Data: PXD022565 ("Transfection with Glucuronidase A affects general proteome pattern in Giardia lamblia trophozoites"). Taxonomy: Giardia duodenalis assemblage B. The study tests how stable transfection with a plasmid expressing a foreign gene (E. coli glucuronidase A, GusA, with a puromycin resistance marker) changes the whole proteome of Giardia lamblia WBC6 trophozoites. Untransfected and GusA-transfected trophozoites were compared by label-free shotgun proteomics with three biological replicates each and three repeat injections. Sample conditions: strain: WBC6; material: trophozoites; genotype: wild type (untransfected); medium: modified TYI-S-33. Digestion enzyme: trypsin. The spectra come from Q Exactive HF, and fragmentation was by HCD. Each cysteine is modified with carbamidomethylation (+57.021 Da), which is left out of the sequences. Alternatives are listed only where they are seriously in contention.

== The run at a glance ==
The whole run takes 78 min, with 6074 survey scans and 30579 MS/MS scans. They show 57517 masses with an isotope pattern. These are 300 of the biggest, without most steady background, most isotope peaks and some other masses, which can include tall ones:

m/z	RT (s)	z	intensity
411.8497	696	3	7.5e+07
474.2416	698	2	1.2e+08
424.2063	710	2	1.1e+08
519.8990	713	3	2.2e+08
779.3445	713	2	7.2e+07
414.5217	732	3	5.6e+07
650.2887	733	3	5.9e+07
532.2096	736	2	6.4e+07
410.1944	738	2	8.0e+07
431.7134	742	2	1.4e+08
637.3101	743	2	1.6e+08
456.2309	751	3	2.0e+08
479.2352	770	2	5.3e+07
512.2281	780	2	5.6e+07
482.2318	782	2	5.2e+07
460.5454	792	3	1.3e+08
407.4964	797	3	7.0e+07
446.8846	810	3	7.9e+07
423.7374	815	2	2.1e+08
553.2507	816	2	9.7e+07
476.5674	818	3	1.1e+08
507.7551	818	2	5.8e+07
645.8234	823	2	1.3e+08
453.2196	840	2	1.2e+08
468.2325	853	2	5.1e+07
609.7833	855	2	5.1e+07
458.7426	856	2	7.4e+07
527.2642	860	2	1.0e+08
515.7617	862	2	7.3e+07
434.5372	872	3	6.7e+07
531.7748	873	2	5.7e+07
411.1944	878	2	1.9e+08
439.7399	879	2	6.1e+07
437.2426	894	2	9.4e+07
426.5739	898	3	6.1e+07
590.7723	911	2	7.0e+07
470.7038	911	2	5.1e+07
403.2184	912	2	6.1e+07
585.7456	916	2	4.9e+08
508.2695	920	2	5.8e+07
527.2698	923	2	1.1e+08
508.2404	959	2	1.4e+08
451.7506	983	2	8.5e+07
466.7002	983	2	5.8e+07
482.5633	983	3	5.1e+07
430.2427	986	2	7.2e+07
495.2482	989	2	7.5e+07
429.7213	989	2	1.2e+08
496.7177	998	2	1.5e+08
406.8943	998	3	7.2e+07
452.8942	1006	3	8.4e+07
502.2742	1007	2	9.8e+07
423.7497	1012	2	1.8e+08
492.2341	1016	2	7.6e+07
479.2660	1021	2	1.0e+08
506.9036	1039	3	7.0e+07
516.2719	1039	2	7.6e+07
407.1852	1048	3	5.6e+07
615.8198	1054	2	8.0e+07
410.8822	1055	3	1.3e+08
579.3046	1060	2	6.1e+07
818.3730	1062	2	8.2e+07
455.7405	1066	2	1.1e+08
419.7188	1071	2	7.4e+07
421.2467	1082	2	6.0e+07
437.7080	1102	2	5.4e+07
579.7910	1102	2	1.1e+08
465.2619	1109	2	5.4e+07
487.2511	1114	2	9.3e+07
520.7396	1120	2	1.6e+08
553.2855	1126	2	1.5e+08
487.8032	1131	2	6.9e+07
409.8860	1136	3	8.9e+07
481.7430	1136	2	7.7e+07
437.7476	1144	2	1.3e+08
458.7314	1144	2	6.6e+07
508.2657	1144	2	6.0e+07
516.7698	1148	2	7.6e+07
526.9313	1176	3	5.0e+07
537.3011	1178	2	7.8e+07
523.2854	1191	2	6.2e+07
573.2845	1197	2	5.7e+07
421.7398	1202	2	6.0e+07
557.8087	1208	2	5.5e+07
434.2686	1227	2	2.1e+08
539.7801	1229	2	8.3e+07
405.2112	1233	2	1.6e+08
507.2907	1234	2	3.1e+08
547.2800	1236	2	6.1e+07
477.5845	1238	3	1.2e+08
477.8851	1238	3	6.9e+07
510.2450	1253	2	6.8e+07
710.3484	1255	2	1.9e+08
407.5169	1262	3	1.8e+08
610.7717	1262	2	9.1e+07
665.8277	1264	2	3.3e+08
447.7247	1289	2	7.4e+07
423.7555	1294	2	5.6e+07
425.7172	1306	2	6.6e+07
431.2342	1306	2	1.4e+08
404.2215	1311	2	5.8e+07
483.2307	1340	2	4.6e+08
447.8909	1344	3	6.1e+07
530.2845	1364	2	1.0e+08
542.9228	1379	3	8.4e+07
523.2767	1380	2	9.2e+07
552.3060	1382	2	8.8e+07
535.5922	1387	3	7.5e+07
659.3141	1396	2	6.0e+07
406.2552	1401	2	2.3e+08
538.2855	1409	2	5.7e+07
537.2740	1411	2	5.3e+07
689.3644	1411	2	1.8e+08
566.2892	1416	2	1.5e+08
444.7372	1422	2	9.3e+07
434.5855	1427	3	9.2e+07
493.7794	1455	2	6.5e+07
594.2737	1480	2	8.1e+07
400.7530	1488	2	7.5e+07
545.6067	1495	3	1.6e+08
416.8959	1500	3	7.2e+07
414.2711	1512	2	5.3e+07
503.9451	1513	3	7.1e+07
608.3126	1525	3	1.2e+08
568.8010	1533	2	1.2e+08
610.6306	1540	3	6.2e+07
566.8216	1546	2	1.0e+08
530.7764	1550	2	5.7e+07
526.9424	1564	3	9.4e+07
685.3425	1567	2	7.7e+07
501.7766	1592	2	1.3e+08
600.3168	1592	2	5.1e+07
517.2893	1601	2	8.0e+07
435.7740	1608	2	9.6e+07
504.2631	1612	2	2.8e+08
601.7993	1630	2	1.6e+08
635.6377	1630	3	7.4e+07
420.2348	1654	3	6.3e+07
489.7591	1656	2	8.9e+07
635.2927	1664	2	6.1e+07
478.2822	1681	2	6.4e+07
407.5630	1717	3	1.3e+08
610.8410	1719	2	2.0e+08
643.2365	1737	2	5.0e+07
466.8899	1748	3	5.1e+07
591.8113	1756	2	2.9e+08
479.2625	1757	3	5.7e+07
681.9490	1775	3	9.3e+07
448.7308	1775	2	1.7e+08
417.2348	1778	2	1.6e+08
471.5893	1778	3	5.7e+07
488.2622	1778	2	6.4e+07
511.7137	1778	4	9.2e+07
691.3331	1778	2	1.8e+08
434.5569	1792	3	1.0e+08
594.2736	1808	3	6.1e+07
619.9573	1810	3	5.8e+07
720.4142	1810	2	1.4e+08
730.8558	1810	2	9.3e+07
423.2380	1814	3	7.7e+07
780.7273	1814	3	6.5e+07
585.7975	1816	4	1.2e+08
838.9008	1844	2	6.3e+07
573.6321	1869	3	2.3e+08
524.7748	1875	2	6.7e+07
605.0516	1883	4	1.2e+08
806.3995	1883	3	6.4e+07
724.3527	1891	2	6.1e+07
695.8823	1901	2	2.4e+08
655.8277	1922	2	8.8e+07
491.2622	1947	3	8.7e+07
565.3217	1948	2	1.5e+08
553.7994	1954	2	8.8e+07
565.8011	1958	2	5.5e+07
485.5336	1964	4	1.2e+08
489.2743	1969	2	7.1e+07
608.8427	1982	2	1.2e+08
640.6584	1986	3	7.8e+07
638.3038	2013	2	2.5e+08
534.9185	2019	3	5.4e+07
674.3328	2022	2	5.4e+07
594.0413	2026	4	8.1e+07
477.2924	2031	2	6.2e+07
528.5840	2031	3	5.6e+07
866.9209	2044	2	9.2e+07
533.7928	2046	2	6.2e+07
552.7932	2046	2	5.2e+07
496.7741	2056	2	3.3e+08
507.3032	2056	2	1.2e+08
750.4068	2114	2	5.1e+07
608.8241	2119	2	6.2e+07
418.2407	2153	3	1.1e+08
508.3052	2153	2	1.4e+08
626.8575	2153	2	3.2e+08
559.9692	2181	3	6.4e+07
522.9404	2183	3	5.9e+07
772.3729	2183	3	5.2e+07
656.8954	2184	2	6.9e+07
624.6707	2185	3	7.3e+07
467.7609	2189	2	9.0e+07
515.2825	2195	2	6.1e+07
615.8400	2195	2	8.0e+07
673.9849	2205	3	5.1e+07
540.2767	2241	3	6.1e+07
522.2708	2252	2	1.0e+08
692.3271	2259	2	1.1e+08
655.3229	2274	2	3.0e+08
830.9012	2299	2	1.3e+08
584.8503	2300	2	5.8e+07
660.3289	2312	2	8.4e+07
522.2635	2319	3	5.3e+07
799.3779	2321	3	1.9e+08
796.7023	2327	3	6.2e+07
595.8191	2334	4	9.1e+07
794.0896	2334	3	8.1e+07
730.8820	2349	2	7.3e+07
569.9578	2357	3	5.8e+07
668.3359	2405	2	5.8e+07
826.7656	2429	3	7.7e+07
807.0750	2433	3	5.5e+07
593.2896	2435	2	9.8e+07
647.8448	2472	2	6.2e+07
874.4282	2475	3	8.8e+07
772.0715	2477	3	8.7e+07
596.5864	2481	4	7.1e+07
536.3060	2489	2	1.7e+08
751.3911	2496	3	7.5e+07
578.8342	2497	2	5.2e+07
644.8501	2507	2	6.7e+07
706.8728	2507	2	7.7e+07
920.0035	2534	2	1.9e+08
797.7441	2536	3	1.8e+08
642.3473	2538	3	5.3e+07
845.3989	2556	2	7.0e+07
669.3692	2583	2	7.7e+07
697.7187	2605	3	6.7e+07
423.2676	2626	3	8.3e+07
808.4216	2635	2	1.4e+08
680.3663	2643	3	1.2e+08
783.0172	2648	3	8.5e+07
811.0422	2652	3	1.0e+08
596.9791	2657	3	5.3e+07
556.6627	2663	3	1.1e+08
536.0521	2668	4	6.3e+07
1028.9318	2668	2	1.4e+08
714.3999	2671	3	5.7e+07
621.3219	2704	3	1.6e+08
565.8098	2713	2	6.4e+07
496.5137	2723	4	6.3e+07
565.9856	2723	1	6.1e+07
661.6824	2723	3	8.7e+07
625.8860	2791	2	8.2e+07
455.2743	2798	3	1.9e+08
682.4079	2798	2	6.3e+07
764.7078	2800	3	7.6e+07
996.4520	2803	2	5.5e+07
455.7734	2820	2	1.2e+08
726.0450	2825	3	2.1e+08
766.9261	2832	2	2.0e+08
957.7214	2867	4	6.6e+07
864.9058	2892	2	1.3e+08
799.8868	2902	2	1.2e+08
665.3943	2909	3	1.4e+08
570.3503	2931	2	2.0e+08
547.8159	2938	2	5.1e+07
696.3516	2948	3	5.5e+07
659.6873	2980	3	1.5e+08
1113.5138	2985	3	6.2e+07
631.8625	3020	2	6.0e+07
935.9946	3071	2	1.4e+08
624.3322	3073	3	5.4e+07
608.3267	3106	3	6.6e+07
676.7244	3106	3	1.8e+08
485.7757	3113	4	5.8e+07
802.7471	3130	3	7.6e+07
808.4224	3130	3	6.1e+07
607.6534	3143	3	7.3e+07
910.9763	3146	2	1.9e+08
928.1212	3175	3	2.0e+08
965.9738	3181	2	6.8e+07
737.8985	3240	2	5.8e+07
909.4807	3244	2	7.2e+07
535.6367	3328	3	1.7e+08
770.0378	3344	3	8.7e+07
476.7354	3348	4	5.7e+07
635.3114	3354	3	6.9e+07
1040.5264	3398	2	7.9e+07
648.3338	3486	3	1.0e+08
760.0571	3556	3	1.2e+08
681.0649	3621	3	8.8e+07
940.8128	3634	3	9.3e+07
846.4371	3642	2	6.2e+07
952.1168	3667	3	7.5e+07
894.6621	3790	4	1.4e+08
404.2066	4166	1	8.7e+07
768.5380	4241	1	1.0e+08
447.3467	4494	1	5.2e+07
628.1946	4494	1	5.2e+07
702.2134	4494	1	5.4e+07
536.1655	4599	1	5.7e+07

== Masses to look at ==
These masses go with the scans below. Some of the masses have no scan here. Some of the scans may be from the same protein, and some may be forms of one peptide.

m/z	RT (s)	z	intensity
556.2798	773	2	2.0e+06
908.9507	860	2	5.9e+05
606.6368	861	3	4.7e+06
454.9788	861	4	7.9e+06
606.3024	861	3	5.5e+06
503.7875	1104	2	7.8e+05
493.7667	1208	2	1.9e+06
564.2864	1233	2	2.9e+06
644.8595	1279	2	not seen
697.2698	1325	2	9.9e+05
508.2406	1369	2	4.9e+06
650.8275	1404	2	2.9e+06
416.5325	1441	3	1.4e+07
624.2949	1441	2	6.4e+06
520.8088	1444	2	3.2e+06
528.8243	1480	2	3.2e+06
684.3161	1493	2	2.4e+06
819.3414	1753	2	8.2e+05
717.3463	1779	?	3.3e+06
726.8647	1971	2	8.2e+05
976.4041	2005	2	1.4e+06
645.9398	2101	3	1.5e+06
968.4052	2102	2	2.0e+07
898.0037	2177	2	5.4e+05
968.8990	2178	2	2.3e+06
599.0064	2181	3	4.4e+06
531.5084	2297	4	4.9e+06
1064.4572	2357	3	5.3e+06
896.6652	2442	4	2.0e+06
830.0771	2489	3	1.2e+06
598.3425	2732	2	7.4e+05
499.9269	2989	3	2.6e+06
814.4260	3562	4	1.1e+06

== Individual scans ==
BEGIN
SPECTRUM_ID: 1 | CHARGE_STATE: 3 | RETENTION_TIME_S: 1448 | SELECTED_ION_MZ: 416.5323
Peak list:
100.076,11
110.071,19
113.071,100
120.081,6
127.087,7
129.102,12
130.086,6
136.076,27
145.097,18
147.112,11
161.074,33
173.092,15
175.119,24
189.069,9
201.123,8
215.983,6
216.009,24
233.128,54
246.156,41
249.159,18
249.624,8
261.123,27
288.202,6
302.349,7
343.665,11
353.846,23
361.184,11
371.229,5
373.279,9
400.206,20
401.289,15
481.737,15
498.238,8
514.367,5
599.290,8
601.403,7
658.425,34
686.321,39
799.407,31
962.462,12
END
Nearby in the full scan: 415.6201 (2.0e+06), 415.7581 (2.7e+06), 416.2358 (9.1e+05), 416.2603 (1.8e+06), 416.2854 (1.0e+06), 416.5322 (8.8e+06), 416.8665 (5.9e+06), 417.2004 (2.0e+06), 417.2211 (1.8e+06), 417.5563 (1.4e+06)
Hits:
1. GMPYLSTHDAR | high
Assigned peaks: 233.13 [int PY-CO]; 246.16 [y2]; 686.32 [y6]; 161.07 [a2]; 799.41 [y7]; 136.08 [immonium Y]; 261.12 [int PY]; 175.12 [y1]; 353.85 [y9^3]; 400.21 [y7^2]; 110.07 [immonium H]; 481.74 [y8^2]; 962.46 [y8]; 361.18 [y3]; 343.67 [y6^2]; 189.07 [b2]; 599.29 [y5]; 249.62 [y4^2]; 498.24 [y4]; 201.12 [int LS]

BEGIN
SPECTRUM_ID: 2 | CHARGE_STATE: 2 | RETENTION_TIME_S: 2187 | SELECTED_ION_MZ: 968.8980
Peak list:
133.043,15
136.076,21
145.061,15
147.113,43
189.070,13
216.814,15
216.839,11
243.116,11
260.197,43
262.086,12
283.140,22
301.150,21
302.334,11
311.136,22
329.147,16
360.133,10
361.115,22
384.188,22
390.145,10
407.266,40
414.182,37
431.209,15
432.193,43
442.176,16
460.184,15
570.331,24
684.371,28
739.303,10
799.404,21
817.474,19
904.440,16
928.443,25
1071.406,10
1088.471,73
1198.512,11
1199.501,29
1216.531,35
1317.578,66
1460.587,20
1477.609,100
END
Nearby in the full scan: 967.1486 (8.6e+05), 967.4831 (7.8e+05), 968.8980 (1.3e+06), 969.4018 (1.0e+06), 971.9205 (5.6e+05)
Hits:
1. MGN[Deamidated]GVCTQCEDNYFLK | fairly high
Assigned peaks: 1477.61 [y11]; 1088.47 [y8]; 1317.58 [y10]; 432.19 [a5]; 260.20 [y2]; 147.11 [y1]; 407.27 [y3]; 1216.53 [y9]; 1199.50 [y9-NH3]; 684.37 [y5]; 928.44 [y7]; 570.33 [y4]; 361.12 [b4]; 136.08 [immonium Y]; 799.40 [y6]; 1460.59 [y11-NH3]; 442.18 [b5-H2O]; 329.15 [int GN[Deamidated]GV]; 460.18 [b5]; 133.04 [immonium C(cam)]; 189.07 [b2]; 262.09 [int CT]; 1198.51 [y9-H2O]; 739.30 [y11^2]; 390.15 [int CTQ]

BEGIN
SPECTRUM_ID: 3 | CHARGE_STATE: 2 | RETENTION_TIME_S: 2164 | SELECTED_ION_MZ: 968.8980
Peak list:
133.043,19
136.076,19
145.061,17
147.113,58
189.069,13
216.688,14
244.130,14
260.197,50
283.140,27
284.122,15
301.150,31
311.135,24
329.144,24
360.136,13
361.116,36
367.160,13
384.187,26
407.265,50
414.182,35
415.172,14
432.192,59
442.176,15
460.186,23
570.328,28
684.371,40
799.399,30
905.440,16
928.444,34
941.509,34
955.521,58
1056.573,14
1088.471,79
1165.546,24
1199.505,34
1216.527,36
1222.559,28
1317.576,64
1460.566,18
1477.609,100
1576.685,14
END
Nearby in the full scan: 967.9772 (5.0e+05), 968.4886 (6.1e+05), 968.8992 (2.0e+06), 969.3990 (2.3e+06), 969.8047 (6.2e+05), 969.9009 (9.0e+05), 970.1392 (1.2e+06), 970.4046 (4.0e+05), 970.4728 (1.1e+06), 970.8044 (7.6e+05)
Same precursor as scan 2 and at about the same time. Shared peaks include scan 2's y4, y5, y6, y7, y8, y9, y10 and y11.
Hits:
1. MGN[Deamidated]GVCTQCEDNYFLK | fairly high
Assigned peaks: 1477.61 [y11]; 1088.47 [y8]; 1317.58 [y10]; 432.19 [a5]; 147.11 [y1]; 260.20 [y2]; 407.27 [y3]; 684.37 [y5]; 1216.53 [y9]; 361.12 [b4]; 928.44 [y7]; 1199.51 [y9-NH3]; 799.40 [y6]; 570.33 [y4]; 329.14 [int GN[Deamidated]GV]; 460.19 [b5]; 133.04 [immonium C(cam)]; 136.08 [immonium Y]; 442.18 [b5-H2O]; 1576.69 [y12]; 189.07 [b2]

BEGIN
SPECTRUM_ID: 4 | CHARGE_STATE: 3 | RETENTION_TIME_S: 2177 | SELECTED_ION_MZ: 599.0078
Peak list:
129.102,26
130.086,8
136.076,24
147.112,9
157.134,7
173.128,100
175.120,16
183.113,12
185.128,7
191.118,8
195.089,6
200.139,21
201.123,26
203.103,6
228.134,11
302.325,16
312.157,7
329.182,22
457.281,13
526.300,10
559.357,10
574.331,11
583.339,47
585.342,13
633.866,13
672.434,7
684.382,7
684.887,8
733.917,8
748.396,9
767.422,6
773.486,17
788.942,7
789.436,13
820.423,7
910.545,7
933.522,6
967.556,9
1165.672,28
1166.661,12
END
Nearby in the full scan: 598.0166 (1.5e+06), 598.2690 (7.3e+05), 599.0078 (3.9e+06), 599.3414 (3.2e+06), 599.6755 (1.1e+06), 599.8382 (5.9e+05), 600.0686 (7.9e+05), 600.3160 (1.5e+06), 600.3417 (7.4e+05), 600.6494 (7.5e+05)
Hits:
1. TVQVTTPTGHTITVLAR | high
Assigned peaks: 173.13 [a2]; 583.34 [y11^2]; 1165.67 [y11]; 201.12 [b2]; 329.18 [b3]; 200.14 [int VQ-CO]; 773.49 [y7]; 175.12 [y1]; 789.44 [y15-NH3^2]; 633.87 [y12^2]; 183.11 [b2-H2O]; 228.13 [int VQ]; 574.33 [y11-H2O^2]; 526.30 [y10-NH3^2]; 559.36 [y5]; 967.56 [y9]; 733.92 [y14^2]; 684.89 [y13^2 13C]; 910.55 [y8]; 788.94 [y15-H2O^2]; 312.16 [b3-NH3]; 185.13 [int LA]; 157.13 [int LA-CO]; 672.43 [y6]; 684.38 [y13^2]; 195.09 [int GH]; 203.10 [int TT]

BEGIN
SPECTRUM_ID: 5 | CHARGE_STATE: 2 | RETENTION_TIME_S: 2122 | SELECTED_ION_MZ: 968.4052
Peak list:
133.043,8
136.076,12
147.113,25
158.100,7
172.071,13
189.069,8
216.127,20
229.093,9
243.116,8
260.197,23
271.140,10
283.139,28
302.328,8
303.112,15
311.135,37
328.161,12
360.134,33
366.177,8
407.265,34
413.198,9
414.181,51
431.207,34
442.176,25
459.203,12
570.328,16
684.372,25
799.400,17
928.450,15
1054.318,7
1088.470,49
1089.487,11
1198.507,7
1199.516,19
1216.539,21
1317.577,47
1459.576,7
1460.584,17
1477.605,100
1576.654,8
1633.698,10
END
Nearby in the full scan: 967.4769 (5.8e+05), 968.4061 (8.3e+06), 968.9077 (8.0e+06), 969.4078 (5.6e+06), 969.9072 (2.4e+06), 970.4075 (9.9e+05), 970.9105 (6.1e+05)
Against scan 2, the neutral mass is about 0.99 Da lighter. The peaks in common include that scan's y3, y4, y5, y6, y8, y9, y10 and y11. Shifted by that mass: that scan's b4 to 360.13, b5 to 459.20.
Hits:
1. MGNGVCTQCEDNYFLK | high
Assigned peaks: 1477.61 [y11]; 1088.47 [y8]; 1317.58 [y10]; 431.21 [a5]; 407.27 [y3]; 360.13 [b4]; 442.18 [b5-NH3]; 684.37 [y5]; 147.11 [y1]; 260.20 [y2]; 1216.54 [y9]; 799.40 [y6]; 1460.58 [y11-NH3]; 570.33 [y4]; 303.11 [b3]; 172.07 [int GN]; 136.08 [immonium Y]; 328.16 [int GNGV]; 459.20 [b5]; 271.14 [int NGV]; 1633.70 [y13]; 229.09 [int GNG]; 133.04 [immonium C(cam)]; 189.07 [b2]

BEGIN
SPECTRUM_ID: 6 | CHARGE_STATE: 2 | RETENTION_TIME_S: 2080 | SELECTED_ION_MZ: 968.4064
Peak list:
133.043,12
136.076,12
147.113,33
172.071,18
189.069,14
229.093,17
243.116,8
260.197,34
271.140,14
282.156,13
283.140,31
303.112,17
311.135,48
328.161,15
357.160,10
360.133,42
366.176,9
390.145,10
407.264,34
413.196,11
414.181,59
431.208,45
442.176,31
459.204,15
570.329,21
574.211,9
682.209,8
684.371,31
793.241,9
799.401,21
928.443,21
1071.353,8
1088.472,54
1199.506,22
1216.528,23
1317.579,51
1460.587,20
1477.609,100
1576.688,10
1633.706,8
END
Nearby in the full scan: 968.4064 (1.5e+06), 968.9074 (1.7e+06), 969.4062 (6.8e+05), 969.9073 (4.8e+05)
The same precursor as scan 5. The peaks in common include that scan's y4, y5, y6, y8, y9, y10, y11 and y13.
Hits:
1. MGNGVCTQCEDNYFLK | high
Assigned peaks: 1477.61 [y11]; 1088.47 [y8]; 1317.58 [y10]; 431.21 [a5]; 360.13 [b4]; 260.20 [y2]; 407.26 [y3]; 147.11 [y1]; 684.37 [y5]; 442.18 [b5-NH3]; 1216.53 [y9]; 1199.51 [y9-NH3]; 799.40 [y6]; 928.44 [y7]; 570.33 [y4]; 1460.59 [y11-NH3]; 172.07 [int GN]; 229.09 [int GNG]; 303.11 [b3]; 328.16 [int GNGV]; 459.20 [b5]; 189.07 [b2]; 271.14 [int NGV]; 136.08 [immonium Y]; 133.04 [immonium C(cam)]; 1576.69 [y12]; 390.15 [int CTQ]; 1633.71 [y13]

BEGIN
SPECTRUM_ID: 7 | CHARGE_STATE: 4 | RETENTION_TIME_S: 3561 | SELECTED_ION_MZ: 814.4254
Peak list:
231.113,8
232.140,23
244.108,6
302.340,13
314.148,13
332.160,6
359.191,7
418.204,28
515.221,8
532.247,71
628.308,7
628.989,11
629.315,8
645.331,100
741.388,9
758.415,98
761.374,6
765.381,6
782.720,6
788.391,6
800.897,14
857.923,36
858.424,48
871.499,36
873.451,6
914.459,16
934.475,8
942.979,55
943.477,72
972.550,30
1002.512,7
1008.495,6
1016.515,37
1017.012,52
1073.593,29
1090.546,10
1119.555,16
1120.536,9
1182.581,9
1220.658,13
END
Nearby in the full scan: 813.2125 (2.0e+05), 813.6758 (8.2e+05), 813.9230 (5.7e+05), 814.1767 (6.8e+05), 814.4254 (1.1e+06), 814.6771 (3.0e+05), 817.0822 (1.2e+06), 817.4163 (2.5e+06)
Hits: unknown

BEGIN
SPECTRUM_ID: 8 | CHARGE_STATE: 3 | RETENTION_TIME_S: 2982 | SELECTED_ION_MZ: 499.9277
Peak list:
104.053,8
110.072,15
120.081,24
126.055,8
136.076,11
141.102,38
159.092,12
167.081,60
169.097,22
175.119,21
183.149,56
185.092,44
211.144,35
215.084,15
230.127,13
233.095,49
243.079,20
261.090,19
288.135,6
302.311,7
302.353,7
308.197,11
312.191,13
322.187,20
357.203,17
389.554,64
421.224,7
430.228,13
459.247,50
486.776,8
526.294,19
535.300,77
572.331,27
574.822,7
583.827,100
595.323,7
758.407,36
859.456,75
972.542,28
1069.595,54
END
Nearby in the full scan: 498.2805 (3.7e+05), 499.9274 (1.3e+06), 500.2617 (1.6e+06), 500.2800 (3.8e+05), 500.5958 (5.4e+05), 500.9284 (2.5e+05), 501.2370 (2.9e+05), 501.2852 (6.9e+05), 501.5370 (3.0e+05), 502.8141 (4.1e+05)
Hits:
1. EMAPPLTWIHFR | high
Assigned peaks: 583.83 [y9^2]; 535.30 [y8^2]; 859.46 [y6]; 389.55 [y9^3]; 183.15 [int PL-CO]; 1069.60 [y8]; 459.25 [y3]; 233.10 [a2]; 141.10 [int AP-CO]; 758.41 [y5]; 211.14 [int PL]; 972.54 [y7]; 572.33 [y4]; 120.08 [immonium F]; 169.10 [int AP]; 175.12 [y1]; 243.08 [b2-H2O]; 322.19 [y2]; 261.09 [b2]; 526.29 [y8-H2O^2]; 110.07 [immonium H]; 312.19 [int PLT]; 230.13 [y3^2]; 430.23 [y6^2]; 159.09 [immonium W]; 308.20 [int PPL]; 104.05 [immonium M]; 486.78 [y7^2]; 595.32 [int PPLTW]; 421.22 [y6-H2O^2]; 574.82 [y9-H2O^2]; 288.14 [int TW]

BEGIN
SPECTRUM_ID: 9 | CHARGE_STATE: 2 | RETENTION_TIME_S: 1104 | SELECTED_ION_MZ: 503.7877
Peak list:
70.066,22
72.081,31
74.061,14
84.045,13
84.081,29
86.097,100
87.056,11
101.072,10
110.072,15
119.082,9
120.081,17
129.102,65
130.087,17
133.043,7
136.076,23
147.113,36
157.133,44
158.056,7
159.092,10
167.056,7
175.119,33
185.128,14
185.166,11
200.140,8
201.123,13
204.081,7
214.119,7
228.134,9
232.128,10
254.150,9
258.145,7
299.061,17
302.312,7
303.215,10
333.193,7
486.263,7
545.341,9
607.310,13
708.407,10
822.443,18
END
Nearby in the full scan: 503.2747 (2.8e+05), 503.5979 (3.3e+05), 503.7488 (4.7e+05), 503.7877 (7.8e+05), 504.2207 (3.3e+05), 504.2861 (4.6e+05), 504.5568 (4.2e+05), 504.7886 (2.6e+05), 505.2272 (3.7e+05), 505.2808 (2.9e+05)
Hits:
1. ALNYIEKR | high
Assigned peaks: 86.10 [immonium L/I]; 157.13 [a2]; 175.12 [y1]; 84.08 [immonium K-NH3]; 136.08 [immonium Y]; 822.44 [y6]; 185.13 [b2]; 84.05 [immonium E-H2O]; 87.06 [immonium N]; 303.22 [y2]; 708.41 [y5]; 545.34 [y4]

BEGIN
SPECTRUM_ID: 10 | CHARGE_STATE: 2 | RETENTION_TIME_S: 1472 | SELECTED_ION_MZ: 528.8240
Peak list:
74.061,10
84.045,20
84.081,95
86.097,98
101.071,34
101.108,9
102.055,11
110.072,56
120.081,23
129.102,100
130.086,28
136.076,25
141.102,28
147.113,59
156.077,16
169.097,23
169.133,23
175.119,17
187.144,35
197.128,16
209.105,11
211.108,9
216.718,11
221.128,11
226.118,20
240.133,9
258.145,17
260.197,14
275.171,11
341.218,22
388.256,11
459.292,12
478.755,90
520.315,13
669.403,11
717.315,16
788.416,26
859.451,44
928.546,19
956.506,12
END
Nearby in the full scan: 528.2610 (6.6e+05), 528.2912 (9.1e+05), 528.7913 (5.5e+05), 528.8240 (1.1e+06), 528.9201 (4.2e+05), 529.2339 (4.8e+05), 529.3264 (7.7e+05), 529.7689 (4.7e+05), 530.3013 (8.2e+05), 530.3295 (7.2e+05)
Hits:
1. KNELLALQK | high
Assigned peaks: 129.10 [y1-H2O]; 86.10 [immonium L/I]; 84.08 [immonium K-NH3]; 147.11 [y1]; 101.07 [immonium Q]; 130.09 [y1-NH3]; 84.05 [immonium E-H2O]; 226.12 [b2-NH3]; 928.55 [y8]; 258.15 [y2-NH3]; 520.32 [precursor-NH3^2]; 459.29 [y4]; 102.06 [immonium E]; 388.26 [y3]; 275.17 [y2]; 101.11 [a1]

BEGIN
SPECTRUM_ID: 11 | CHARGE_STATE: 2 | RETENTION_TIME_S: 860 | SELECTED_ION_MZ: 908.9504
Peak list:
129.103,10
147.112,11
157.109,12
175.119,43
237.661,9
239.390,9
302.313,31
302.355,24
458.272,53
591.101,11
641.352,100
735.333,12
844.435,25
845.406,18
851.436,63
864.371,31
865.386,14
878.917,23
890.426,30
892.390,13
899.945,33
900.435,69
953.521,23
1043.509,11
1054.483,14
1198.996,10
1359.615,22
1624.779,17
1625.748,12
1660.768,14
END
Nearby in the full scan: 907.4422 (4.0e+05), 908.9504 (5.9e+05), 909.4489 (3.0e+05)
Hits:
1. DYAADKAEHTTRPVSR | fairly high
Assigned peaks: 641.35 [y11^2]; 900.44 [precursor-NH3^2]; 851.44 [y15^2]; 458.27 [y4]; 175.12 [y1]; 899.95 [precursor-H2O^2]; 864.37 [b8]; 953.52 [y8]; 1359.62 [b12]; 1624.78 [b15-H2O]; 1625.75 [b15-NH3]; 735.33 [b7]; 157.11 [y1-H2O]

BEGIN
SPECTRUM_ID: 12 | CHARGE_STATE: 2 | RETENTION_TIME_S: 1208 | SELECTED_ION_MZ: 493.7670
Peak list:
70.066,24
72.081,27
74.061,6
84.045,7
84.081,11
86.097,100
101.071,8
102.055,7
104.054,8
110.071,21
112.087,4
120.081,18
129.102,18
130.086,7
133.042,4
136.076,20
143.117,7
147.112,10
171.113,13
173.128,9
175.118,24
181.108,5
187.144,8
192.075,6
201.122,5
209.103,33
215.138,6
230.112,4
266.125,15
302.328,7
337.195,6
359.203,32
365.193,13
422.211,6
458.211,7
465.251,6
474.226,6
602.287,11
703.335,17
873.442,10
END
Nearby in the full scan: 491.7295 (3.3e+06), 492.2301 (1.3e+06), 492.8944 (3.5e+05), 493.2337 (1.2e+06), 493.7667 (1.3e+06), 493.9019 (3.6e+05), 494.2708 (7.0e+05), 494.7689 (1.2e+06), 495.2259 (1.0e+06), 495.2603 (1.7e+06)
Hits:
1. LGLTQDPSR | high
Assigned peaks: 86.10 [immonium L/I]; 359.20 [y3]; 70.07 [immonium P]; 175.12 [y1]; 703.34 [y6]; 171.11 [b2]; 602.29 [y5]; 873.44 [y8]; 187.14 [int LT-CO]; 101.07 [immonium Q]; 84.05 [immonium Q-NH3]; 143.12 [a2]; 215.14 [int LT]; 474.23 [y4]; 74.06 [immonium T]; 230.11 [int TQ]; 112.09 [immonium R-NH3]

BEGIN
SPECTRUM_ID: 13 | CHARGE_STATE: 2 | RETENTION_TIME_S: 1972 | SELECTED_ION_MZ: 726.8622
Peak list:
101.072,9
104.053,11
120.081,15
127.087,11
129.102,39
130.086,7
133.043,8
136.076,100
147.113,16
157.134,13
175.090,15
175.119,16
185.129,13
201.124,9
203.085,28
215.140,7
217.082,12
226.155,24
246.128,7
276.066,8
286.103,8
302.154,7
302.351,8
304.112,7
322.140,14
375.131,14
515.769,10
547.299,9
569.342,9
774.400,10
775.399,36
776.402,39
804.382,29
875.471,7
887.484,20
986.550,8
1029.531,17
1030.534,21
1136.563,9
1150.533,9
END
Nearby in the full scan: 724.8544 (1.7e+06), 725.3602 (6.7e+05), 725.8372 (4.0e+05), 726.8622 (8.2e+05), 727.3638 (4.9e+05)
Hits:
1. TDSYVIELQEQK | high
Assigned peaks: 136.08 [immonium Y]; 129.10 [y1-H2O]; 887.48 [y7]; 147.11 [y1]; 217.08 [b2]; 774.40 [y6]; 101.07 [immonium Q]; 286.10 [b3-H2O]; 986.55 [y8]; 304.11 [b3]; 130.09 [y1-NH3]

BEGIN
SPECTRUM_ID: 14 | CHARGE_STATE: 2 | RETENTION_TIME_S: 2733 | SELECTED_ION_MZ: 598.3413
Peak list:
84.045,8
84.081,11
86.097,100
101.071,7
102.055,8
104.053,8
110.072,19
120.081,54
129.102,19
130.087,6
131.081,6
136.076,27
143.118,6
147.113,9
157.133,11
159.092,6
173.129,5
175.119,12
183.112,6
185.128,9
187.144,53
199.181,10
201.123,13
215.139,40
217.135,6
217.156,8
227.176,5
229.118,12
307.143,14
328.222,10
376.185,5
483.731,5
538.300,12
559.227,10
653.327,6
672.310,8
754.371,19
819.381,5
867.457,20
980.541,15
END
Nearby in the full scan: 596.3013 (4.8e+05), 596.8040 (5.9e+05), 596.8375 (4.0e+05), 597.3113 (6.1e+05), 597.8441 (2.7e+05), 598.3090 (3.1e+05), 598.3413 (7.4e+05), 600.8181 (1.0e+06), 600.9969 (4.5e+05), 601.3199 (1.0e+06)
Hits:
1. TLLLTDYLSR with an M+1 precursor | high
Assigned peaks: 86.10 [immonium L/I]; 187.14 [a2]; 215.14 [b2]; 136.08 [immonium Y]; 867.46 [y7]; 754.37 [y6]; 980.54 [y8]; 201.12 [int LS]; 175.12 [y1]; 538.30 [y4]; 199.18 [int LL-CO]; 328.22 [b3]; 183.11 [int LS-H2O]; 653.33 [y5]; 227.18 [int LL]; 173.13 [int LS-CO]

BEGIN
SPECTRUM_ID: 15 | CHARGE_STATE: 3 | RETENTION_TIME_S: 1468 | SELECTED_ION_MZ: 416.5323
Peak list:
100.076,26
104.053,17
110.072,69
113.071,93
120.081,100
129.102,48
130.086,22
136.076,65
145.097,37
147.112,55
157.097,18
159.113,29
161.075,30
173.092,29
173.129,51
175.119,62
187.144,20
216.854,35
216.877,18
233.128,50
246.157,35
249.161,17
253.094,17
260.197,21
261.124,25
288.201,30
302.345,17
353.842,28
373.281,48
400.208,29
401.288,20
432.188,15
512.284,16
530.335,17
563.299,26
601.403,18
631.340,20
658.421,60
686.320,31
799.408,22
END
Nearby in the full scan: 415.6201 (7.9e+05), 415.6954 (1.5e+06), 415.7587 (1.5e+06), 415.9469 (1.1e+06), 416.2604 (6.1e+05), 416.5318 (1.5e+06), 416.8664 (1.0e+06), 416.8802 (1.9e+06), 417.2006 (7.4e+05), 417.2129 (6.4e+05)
The same precursor as scan 1 and at about the same time. Shared peaks include scan 1's y1, y2, y6, y7 and y7^2.
Hits:
1. GMPYLSTHDAR | fairly high
Assigned peaks: 110.07 [immonium H]; 136.08 [immonium Y]; 175.12 [y1]; 246.16 [y2]; 686.32 [y6]; 161.08 [a2]; 400.21 [y7^2]; 799.41 [y7]; 104.05 [immonium M]

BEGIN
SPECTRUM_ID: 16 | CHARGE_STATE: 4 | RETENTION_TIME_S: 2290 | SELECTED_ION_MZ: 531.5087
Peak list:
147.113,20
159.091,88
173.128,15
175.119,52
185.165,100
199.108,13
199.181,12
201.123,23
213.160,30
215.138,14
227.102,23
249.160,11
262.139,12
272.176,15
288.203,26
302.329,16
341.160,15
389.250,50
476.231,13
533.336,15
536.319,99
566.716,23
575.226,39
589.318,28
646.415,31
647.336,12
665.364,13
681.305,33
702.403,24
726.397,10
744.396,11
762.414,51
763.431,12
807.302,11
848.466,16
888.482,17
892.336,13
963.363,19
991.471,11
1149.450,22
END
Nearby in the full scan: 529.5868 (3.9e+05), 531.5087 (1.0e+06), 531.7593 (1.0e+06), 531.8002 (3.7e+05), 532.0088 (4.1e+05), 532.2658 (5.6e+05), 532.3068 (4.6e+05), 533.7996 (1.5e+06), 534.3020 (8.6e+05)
Hits:
1. VIWACHDHINDPEFTLR | high
Assigned peaks: 185.17 [a2]; 536.32 [y4]; 159.09 [immonium W]; 175.12 [y1]; 762.41 [y6]; 389.25 [y3]; 681.31 [b11^2]; 213.16 [b2]; 288.20 [y2]; 227.10 [int PE]; 215.14 [int TL]; 665.36 [y5]; 199.11 [int PE-CO]; 744.40 [y6-H2O]

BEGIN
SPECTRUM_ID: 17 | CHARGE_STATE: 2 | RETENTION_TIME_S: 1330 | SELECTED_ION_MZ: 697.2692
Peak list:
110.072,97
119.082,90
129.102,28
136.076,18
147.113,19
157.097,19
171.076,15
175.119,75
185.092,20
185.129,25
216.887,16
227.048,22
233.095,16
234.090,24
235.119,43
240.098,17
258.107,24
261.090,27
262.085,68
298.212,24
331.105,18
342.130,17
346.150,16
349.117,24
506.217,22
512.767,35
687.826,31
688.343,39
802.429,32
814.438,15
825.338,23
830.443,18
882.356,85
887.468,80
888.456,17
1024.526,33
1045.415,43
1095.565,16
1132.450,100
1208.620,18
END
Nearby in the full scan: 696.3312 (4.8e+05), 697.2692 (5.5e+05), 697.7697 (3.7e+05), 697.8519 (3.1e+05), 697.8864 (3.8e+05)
Hits:
1. TCSYGGFDESDR | high
Assigned peaks: 1132.45 [y10]; 882.36 [y8]; 175.12 [y1]; 262.09 [b2]; 1045.42 [y9]; 349.12 [b3]; 234.09 [a2]; 825.34 [y7]; 506.22 [y4]; 136.08 [immonium Y]; 331.11 [b3-H2O]

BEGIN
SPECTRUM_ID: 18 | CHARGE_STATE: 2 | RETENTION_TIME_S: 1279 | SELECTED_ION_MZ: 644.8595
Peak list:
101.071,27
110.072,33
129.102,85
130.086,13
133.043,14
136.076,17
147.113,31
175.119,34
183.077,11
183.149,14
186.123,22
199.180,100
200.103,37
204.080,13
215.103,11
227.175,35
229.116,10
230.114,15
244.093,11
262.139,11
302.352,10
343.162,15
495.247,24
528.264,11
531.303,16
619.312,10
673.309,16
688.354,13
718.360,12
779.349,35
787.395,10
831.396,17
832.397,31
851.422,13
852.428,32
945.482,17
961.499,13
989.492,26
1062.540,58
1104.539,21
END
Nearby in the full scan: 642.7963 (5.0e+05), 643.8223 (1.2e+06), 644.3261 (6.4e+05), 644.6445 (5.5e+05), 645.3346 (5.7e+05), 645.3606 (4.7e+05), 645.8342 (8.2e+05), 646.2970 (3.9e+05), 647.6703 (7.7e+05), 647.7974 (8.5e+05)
Hits:
1. IITSNTQAVVDK | fairly high
Assigned peaks: 199.18 [a2]; 129.10 [y1-H2O]; 1062.54 [y10]; 227.18 [b2]; 147.11 [y1]; 101.07 [immonium Q]; 961.50 [y9]; 130.09 [y1-NH3]; 262.14 [y2]

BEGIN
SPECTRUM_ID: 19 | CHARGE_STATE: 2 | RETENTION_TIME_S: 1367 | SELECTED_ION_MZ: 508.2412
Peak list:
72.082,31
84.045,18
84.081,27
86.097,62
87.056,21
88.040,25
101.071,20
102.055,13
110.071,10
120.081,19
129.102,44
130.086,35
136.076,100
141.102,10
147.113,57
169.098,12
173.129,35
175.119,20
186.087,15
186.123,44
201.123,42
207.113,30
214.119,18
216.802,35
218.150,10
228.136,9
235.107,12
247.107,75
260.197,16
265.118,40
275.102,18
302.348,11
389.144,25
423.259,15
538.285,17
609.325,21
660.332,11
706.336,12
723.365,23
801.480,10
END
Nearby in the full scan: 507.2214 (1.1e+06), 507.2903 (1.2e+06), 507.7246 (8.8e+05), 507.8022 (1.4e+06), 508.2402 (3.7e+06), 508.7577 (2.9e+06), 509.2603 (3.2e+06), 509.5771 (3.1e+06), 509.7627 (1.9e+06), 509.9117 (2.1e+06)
Hits:
1. EYNADYLK | high
Assigned peaks: 136.08 [immonium Y]; 86.10 [immonium L/I]; 147.11 [y1]; 129.10 [y1-H2O]; 265.12 [a2]; 130.09 [y1-NH3]; 84.08 [immonium K-NH3]; 88.04 [immonium D]; 389.14 [b3-H2O]; 723.37 [y6]; 609.33 [y5]; 87.06 [immonium N]; 275.10 [b2-H2O]; 84.05 [immonium E-H2O]; 538.29 [y4]; 260.20 [y2]; 186.09 [int NA]; 423.26 [y3]; 102.06 [a1]; 706.34 [y6-NH3]

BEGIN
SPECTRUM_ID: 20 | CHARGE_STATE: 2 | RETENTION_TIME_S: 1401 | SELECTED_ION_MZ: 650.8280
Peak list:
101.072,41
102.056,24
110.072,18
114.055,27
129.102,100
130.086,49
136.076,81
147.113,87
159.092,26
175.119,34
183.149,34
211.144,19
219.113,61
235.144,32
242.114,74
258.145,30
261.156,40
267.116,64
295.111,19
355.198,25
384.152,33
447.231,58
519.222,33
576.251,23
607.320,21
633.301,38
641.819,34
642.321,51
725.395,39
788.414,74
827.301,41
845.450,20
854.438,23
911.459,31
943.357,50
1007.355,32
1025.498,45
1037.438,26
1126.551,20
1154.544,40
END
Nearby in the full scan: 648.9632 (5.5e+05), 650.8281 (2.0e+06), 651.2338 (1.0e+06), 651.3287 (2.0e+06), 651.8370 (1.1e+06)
Hits:
1. [Acetyl]-AQLVRDEGNEK | high
Assigned peaks: 129.10 [y1-H2O]; 147.11 [y1]; 242.11 [b2]; 447.23 [b8-H2O^2]; 642.32 [precursor-NH3^2]; 130.09 [y1-NH3]; 1025.50 [b9]; 101.07 [immonium Q]; 1154.54 [b10]; 725.40 [b6]; 641.82 [precursor-H2O^2]; 911.46 [b8]; 258.15 [y2-H2O]; 114.06 [b1]; 355.20 [b3]; 102.06 [immonium E]; 854.44 [b7]; 1126.55 [a10]

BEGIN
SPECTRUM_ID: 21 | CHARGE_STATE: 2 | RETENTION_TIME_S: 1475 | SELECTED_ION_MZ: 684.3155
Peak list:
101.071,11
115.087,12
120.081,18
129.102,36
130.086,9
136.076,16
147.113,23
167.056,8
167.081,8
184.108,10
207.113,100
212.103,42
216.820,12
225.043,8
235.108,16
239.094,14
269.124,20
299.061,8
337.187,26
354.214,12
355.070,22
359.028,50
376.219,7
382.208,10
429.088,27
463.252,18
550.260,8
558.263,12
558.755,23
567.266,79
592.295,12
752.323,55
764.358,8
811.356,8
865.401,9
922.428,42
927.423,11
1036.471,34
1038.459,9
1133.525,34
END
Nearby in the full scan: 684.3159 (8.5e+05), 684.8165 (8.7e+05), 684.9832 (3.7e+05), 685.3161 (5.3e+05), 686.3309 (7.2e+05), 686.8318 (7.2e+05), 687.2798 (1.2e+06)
Hits:
1. SFPNGICESTQK | high
Assigned peaks: 207.11 [a2]; 567.27 [y10^2]; 752.32 [y6]; 212.10 [int PN]; 922.43 [y8]; 129.10 [y1-H2O]; 1133.53 [y10]; 1036.47 [y9]; 558.76 [y10-NH3^2]; 147.11 [y1]; 269.12 [int PNG]; 120.08 [immonium F]; 463.25 [y4]; 235.11 [b2]; 592.30 [y5]; 558.26 [y10-H2O^2]; 101.07 [immonium Q]; 382.21 [int PNGI]; 184.11 [int PN-CO]; 865.40 [y7]; 130.09 [y1-NH3]; 376.22 [y3]

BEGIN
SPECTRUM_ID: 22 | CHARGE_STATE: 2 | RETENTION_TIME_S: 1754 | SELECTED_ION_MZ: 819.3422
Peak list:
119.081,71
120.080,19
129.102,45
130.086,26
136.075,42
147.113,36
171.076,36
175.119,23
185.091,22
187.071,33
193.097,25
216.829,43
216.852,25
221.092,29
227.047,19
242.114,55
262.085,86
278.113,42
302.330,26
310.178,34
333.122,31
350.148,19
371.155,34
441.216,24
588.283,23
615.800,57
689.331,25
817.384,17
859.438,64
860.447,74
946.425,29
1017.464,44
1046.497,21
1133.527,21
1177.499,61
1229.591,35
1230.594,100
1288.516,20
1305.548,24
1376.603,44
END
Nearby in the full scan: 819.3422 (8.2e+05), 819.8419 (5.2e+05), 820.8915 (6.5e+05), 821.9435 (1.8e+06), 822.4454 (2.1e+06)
Hits:
1. TCAQCAEQTFMYK | high
Assigned peaks: 262.09 [b2]; 1177.50 [y9]; 129.10 [y1-H2O]; 1017.46 [y8]; 1376.60 [y11]; 136.08 [immonium Y]; 147.11 [y1]; 310.18 [y2]; 333.12 [b3]; 946.43 [y7]; 130.09 [y1-NH3]; 689.33 [y5]; 441.22 [y3]; 1305.55 [y10]; 588.28 [y4]; 1288.52 [y10-NH3]; 120.08 [immonium F]; 817.38 [y6]

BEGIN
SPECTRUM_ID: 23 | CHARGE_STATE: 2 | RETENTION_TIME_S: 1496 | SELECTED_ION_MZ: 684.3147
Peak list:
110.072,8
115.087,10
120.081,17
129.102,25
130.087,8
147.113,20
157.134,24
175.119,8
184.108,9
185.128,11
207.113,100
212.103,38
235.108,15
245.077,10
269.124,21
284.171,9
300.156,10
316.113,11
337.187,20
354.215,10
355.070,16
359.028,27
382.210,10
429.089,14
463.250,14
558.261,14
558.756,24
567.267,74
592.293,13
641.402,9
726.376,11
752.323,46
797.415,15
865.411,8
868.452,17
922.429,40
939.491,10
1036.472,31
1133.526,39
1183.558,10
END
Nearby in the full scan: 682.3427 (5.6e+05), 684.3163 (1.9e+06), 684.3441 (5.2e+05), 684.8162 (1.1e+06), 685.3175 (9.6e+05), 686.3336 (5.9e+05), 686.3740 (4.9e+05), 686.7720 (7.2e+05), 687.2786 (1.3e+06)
The same precursor as scan 21 and at about the same time. The peaks in common include scan 21's y4, y5, y6, y7, y8, y9, y10 and y10^2.
Hits:
1. SFPNGICESTQK | high
Assigned peaks: 207.11 [a2]; 567.27 [y10^2]; 752.32 [y6]; 922.43 [y8]; 1133.53 [y10]; 212.10 [int PN]; 1036.47 [y9]; 129.10 [y1-H2O]; 558.76 [y10-NH3^2]; 269.12 [int PNG]; 147.11 [y1]; 120.08 [immonium F]; 235.11 [b2]; 463.25 [y4]; 558.26 [y10-H2O^2]; 592.29 [y5]; 382.21 [int PNGI]; 184.11 [int PN-CO]; 130.09 [y1-NH3]; 865.41 [y7]
Likely co-fragmented peptide: ALDEAAALEAEHK [z=2] - 185.13 [b2]; 284.17 [y2]; 300.16 [b3]; 726.38 [y6]; 797.42 [y7]; 868.45 [y8]; 939.49 [y9]; 1183.56 [y11]

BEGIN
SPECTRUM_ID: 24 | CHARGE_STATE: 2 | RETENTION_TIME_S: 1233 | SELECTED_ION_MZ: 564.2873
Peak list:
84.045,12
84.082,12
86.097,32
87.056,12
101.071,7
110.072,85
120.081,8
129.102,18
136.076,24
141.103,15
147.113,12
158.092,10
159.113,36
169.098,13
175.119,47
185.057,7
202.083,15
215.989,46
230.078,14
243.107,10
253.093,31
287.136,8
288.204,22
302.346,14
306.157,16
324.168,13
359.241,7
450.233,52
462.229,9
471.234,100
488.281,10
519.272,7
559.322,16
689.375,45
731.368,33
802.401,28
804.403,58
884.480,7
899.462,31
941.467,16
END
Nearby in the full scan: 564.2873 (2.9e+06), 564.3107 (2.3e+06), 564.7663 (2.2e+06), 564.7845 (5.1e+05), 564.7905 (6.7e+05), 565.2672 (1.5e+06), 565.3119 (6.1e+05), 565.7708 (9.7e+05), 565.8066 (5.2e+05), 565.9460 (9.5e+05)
Hits:
1. SVHDGLCAIR | high
Assigned peaks: 471.23 [y8^2]; 110.07 [immonium H]; 804.40 [y7]; 175.12 [y1]; 689.38 [y6]; 159.11 [a2]; 86.10 [immonium L/I]; 253.09 [int HD]; 288.20 [y2]; 941.47 [y8]; 306.16 [b3-H2O]; 169.10 [b2-H2O]; 324.17 [b3]; 158.09 [y1-NH3]; 462.23 [y8-H2O^2]; 359.24 [y3]; 519.27 [y4]
Likely co-fragmented peptide: NDPAGDAEALR [z=2] - 230.08 [b2]; 488.28 [y4]; 559.32 [y5]; 731.37 [y7]; 899.46 [y9]

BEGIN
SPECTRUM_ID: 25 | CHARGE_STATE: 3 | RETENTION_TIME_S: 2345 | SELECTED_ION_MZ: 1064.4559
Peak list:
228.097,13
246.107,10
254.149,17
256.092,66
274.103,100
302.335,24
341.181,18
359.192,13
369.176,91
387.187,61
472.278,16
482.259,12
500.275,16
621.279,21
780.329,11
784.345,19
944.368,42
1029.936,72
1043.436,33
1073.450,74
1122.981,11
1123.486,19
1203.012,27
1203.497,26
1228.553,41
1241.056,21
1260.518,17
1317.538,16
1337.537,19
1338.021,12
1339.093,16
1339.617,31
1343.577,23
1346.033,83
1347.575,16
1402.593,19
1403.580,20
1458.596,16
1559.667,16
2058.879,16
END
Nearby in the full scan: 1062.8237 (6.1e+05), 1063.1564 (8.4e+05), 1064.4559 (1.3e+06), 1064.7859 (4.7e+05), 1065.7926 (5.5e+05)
Hits:
1. DGTLIGNDCVSPECLTDDGKVCYGTGACR with an M+1 precursor | high
Assigned peaks: 274.10 [b3]; 369.18 [b4-H2O]; 1346.03 [y24^2]; 1073.45 [y19^2]; 1029.94 [y18^2]; 256.09 [b3-H2O]; 387.19 [b4]; 944.37 [y8]; 1228.55 [y11]; 1043.44 [y9]; 1203.01 [y21^2]; 1343.58 [y12]; 621.28 [y6]; 1402.59 [y25^2]; 1123.49 [y20^2 13C]; 1337.54 [y24-NH3^2]; 784.35 [y7]; 1260.52 [y22^2]; 500.28 [b5]; 2058.88 [y18]; 1559.67 [y14]; 1317.54 [y23^2]; 472.28 [a5]; 1458.60 [y13]; 359.19 [a4]; 482.26 [b5-H2O]; 1122.98 [y20^2]; 780.33 [y14^2]; 246.11 [a3]

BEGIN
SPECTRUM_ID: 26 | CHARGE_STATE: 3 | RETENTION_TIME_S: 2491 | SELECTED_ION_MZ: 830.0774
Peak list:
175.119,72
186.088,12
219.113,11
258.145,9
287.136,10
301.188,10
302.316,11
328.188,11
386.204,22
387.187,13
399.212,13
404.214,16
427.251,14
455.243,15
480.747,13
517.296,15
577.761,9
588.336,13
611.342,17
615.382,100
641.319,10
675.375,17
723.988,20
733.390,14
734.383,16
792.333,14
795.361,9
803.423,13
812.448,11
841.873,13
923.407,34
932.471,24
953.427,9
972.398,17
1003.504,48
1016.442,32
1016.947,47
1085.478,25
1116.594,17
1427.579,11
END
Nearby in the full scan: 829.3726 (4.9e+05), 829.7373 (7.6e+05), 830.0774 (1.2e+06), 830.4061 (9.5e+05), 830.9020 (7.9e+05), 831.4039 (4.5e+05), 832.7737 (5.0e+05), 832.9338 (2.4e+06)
Hits:
1. NGQQNSIDDLSAQLAEQSAIQEK with an M+1 precursor | fairly high
Assigned peaks: 1003.50 [y9]; 1085.48 [b10]; 932.47 [y8]; 386.20 [y3-H2O]; 972.40 [b9]; 1116.59 [y10]; 675.38 [y6]; 404.21 [y3]; 517.30 [y4]; 803.42 [y7]; 588.34 [y5]; 387.19 [y3-NH3]; 287.14 [int SAQ]; 258.15 [y2-H2O]

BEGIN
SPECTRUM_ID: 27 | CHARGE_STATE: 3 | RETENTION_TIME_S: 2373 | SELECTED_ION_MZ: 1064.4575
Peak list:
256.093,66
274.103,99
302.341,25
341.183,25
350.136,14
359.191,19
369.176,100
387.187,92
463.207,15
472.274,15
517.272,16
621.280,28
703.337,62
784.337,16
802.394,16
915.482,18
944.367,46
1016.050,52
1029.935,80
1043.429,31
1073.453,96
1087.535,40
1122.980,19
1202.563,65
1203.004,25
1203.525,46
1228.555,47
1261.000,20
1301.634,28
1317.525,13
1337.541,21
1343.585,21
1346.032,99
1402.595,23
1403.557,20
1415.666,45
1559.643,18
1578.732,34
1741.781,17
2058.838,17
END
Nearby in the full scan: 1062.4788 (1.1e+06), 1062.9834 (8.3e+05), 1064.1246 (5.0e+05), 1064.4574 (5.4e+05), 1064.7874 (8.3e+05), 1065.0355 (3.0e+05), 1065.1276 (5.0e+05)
Hits:
1. DGTLIGNDCVSPECLTDDGKVCYGTGACR with an M+1 precursor | high
Assigned peaks: 369.18 [b4-H2O]; 274.10 [b3]; 1346.03 [y24^2]; 1073.45 [y19^2]; 387.19 [b4]; 1029.94 [y18^2]; 256.09 [b3-H2O]; 1228.56 [y11]; 944.37 [y8]; 1043.43 [y9]; 621.28 [y6]; 1203.00 [y21^2]; 1402.60 [y25^2]; 1343.59 [y12]; 1337.54 [y24-NH3^2]; 359.19 [a4]; 1122.98 [y20^2]; 1559.64 [y14]; 2058.84 [y18]; 784.34 [y7]; 463.21 [y4]; 1317.53 [y23^2]

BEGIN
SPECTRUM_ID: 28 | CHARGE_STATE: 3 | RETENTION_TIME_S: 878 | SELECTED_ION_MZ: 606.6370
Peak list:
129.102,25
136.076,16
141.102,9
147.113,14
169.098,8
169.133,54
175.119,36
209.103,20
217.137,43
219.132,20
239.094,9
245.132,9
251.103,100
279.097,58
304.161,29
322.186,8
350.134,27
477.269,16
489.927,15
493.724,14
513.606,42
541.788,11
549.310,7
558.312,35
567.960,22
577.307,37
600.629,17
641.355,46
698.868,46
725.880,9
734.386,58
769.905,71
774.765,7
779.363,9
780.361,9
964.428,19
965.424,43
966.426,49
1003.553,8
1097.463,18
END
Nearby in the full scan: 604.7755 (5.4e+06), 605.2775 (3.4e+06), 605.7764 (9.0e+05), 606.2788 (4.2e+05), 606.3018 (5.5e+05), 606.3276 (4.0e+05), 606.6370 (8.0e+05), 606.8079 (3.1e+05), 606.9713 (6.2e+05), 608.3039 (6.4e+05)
Hits:
1. DYAADKAEHTTRPVSR with an M+1 precursor | high
Assigned peaks: 251.10 [a2]; 769.91 [y14^2]; 734.39 [y13^2]; 279.10 [b2]; 641.36 [y11^2]; 698.87 [y12^2]; 513.61 [y14^3]; 577.31 [y10^2]; 175.12 [y1]; 350.13 [b3]; 567.96 [y15^3]; 600.63 [precursor-NH3^3]; 136.08 [immonium Y]; 477.27 [y8^2]; 489.93 [y13^3]; 541.79 [y9^2]; 725.88 [y13-NH3^2]

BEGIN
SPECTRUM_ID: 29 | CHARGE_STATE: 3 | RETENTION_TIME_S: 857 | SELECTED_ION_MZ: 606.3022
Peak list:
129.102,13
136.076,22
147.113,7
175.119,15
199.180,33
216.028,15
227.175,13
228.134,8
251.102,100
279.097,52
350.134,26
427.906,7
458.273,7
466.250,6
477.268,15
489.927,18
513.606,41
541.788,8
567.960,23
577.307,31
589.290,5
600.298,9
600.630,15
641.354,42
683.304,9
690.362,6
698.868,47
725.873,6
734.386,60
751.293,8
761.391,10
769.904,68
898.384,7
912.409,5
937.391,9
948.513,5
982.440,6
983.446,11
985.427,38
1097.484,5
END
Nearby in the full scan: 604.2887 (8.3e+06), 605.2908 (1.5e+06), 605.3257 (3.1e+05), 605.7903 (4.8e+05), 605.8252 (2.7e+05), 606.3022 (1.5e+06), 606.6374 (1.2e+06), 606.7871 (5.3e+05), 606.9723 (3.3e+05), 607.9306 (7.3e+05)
The same neutral mass as scan 11, at another charge and at about the same time. Shared peaks include that scan's y1, y4 and y11^2.
Hits:
1. DYAADKAEHTTRPVSR | high
Assigned peaks: 251.10 [a2]; 769.90 [y14^2]; 734.39 [y13^2]; 279.10 [b2]; 698.87 [y12^2]; 641.35 [y11^2]; 513.61 [y14^3]; 577.31 [y10^2]; 350.13 [b3]; 567.96 [y15^3]; 136.08 [immonium Y]; 489.93 [y13^3]; 175.12 [y1]; 477.27 [y8^2]; 600.63 [precursor-NH3^3]; 761.39 [y14-NH3^2]; 600.30 [precursor-H2O^3]; 541.79 [y9^2]; 458.27 [y4]; 725.87 [y13-NH3^2]

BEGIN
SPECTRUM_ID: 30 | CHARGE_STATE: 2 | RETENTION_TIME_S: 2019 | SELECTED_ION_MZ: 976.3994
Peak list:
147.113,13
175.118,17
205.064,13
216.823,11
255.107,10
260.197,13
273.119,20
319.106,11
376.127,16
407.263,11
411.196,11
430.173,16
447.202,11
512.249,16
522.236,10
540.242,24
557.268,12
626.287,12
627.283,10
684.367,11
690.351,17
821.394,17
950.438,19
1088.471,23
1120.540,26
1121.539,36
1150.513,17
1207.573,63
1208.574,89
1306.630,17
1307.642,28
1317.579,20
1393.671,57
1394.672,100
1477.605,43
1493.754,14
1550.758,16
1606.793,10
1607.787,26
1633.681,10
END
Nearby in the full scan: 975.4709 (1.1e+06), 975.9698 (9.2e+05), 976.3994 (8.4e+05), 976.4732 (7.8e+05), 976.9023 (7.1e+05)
Compared with scan 6, this peptide measures about 15.99 Da heavier. Shared peaks include scan 6's y1, y2, y3, y5, y8, y10, y11 and y13. Moved by the same mass: scan 6's b3 to 319.11, b4 to 376.13.
Hits:
1. M[Oxidation]GNGVCTQCEDNYFLK | high
Assigned peaks: 1477.61 [y11]; 1088.47 [y8]; 1317.58 [y10]; 376.13 [b4]; 205.06 [b2]; 147.11 [y1]; 260.20 [y2]; 319.11 [b3]; 684.37 [y5]; 411.20 [b5-CH4SO]; 407.26 [y3]; 1633.68 [y13]; 255.11 [b3-CH4SO]
Likely co-fragmented peptide: ASNAGGVSVSGLEMSQNSVR [z=2] - 175.12 [y1]; 273.12 [b3]; 557.27 [b7]; 690.35 [y6]; 821.39 [y7]; 950.44 [y8]; 1120.54 [y10]; 1207.57 [y11]; 1306.63 [y12]; 1393.67 [y13]

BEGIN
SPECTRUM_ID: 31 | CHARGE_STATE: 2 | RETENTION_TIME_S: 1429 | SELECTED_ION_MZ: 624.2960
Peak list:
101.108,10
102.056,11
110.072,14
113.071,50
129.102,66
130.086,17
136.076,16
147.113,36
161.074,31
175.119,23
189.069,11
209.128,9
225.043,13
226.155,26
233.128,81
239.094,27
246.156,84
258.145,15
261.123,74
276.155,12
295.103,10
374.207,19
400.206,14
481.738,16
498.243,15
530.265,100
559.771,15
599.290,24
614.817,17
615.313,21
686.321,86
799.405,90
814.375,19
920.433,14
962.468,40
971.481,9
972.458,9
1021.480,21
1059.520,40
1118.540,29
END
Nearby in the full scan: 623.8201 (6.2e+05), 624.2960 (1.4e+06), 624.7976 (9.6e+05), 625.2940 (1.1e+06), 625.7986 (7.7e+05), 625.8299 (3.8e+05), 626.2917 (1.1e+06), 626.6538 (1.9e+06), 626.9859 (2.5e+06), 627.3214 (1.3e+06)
Same neutral mass as scan 1, at another charge and at about the same time. Recurring here: scan 1's y2, y4, y5, y6, y7, y7^2, y8 and y8^2.
Hits:
1. GMPYLSTHDAR | high
Assigned peaks: 530.27 [y9^2]; 799.41 [y7]; 686.32 [y6]; 246.16 [y2]; 233.13 [int PY-CO]; 261.12 [int PY]; 962.47 [y8]; 1059.52 [y9]; 161.07 [a2]; 599.29 [y5]; 175.12 [y1]; 374.21 [int PYL]; 481.74 [y8^2]; 136.08 [immonium Y]; 498.24 [y4]; 110.07 [immonium H]; 400.21 [y7^2]; 189.07 [b2]

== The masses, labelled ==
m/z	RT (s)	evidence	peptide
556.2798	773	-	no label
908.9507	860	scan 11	DYAADKAEHTTRPVSR
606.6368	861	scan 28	DYAADKAEHTTRPVSR with an M+1 precursor
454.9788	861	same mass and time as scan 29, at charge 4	DYAADKAEHTTRPVSR
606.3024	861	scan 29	DYAADKAEHTTRPVSR
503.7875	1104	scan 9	ALNYIEKR
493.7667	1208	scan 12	LGLTQDPSR
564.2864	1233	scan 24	SVHDGLCAIR
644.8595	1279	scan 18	IITSNTQAVVDK
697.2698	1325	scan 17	TCSYGGFDESDR
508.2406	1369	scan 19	EYNADYLK
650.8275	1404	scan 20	[Acetyl]-AQLVRDEGNEK
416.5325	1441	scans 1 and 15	GMPYLSTHDAR
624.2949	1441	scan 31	GMPYLSTHDAR
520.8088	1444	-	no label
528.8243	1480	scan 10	KNELLALQK
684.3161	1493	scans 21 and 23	SFPNGICESTQK
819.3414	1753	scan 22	TCAQCAEQTFMYK
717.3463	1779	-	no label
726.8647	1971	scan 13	TDSYVIELQEQK
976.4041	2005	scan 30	M[Oxidation]GNGVCTQCEDNYFLK
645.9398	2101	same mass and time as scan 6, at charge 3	MGNGVCTQCEDNYFLK
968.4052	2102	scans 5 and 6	MGNGVCTQCEDNYFLK
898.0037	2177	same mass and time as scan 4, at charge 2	TVQVTTPTGHTITVLAR
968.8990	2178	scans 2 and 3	MGN[Deamidated]GVCTQCEDNYFLK
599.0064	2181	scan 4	TVQVTTPTGHTITVLAR
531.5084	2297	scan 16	VIWACHDHINDPEFTLR
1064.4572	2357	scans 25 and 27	DGTLIGNDCVSPECLTDDGKVCYGTGACR with an M+1 precursor
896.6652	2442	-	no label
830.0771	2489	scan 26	NGQQNSIDDLSAQLAEQSAIQEK with an M+1 precursor
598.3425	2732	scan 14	TLLLTDYLSR with an M+1 precursor
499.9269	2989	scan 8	EMAPPLTWIHFR
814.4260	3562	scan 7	no label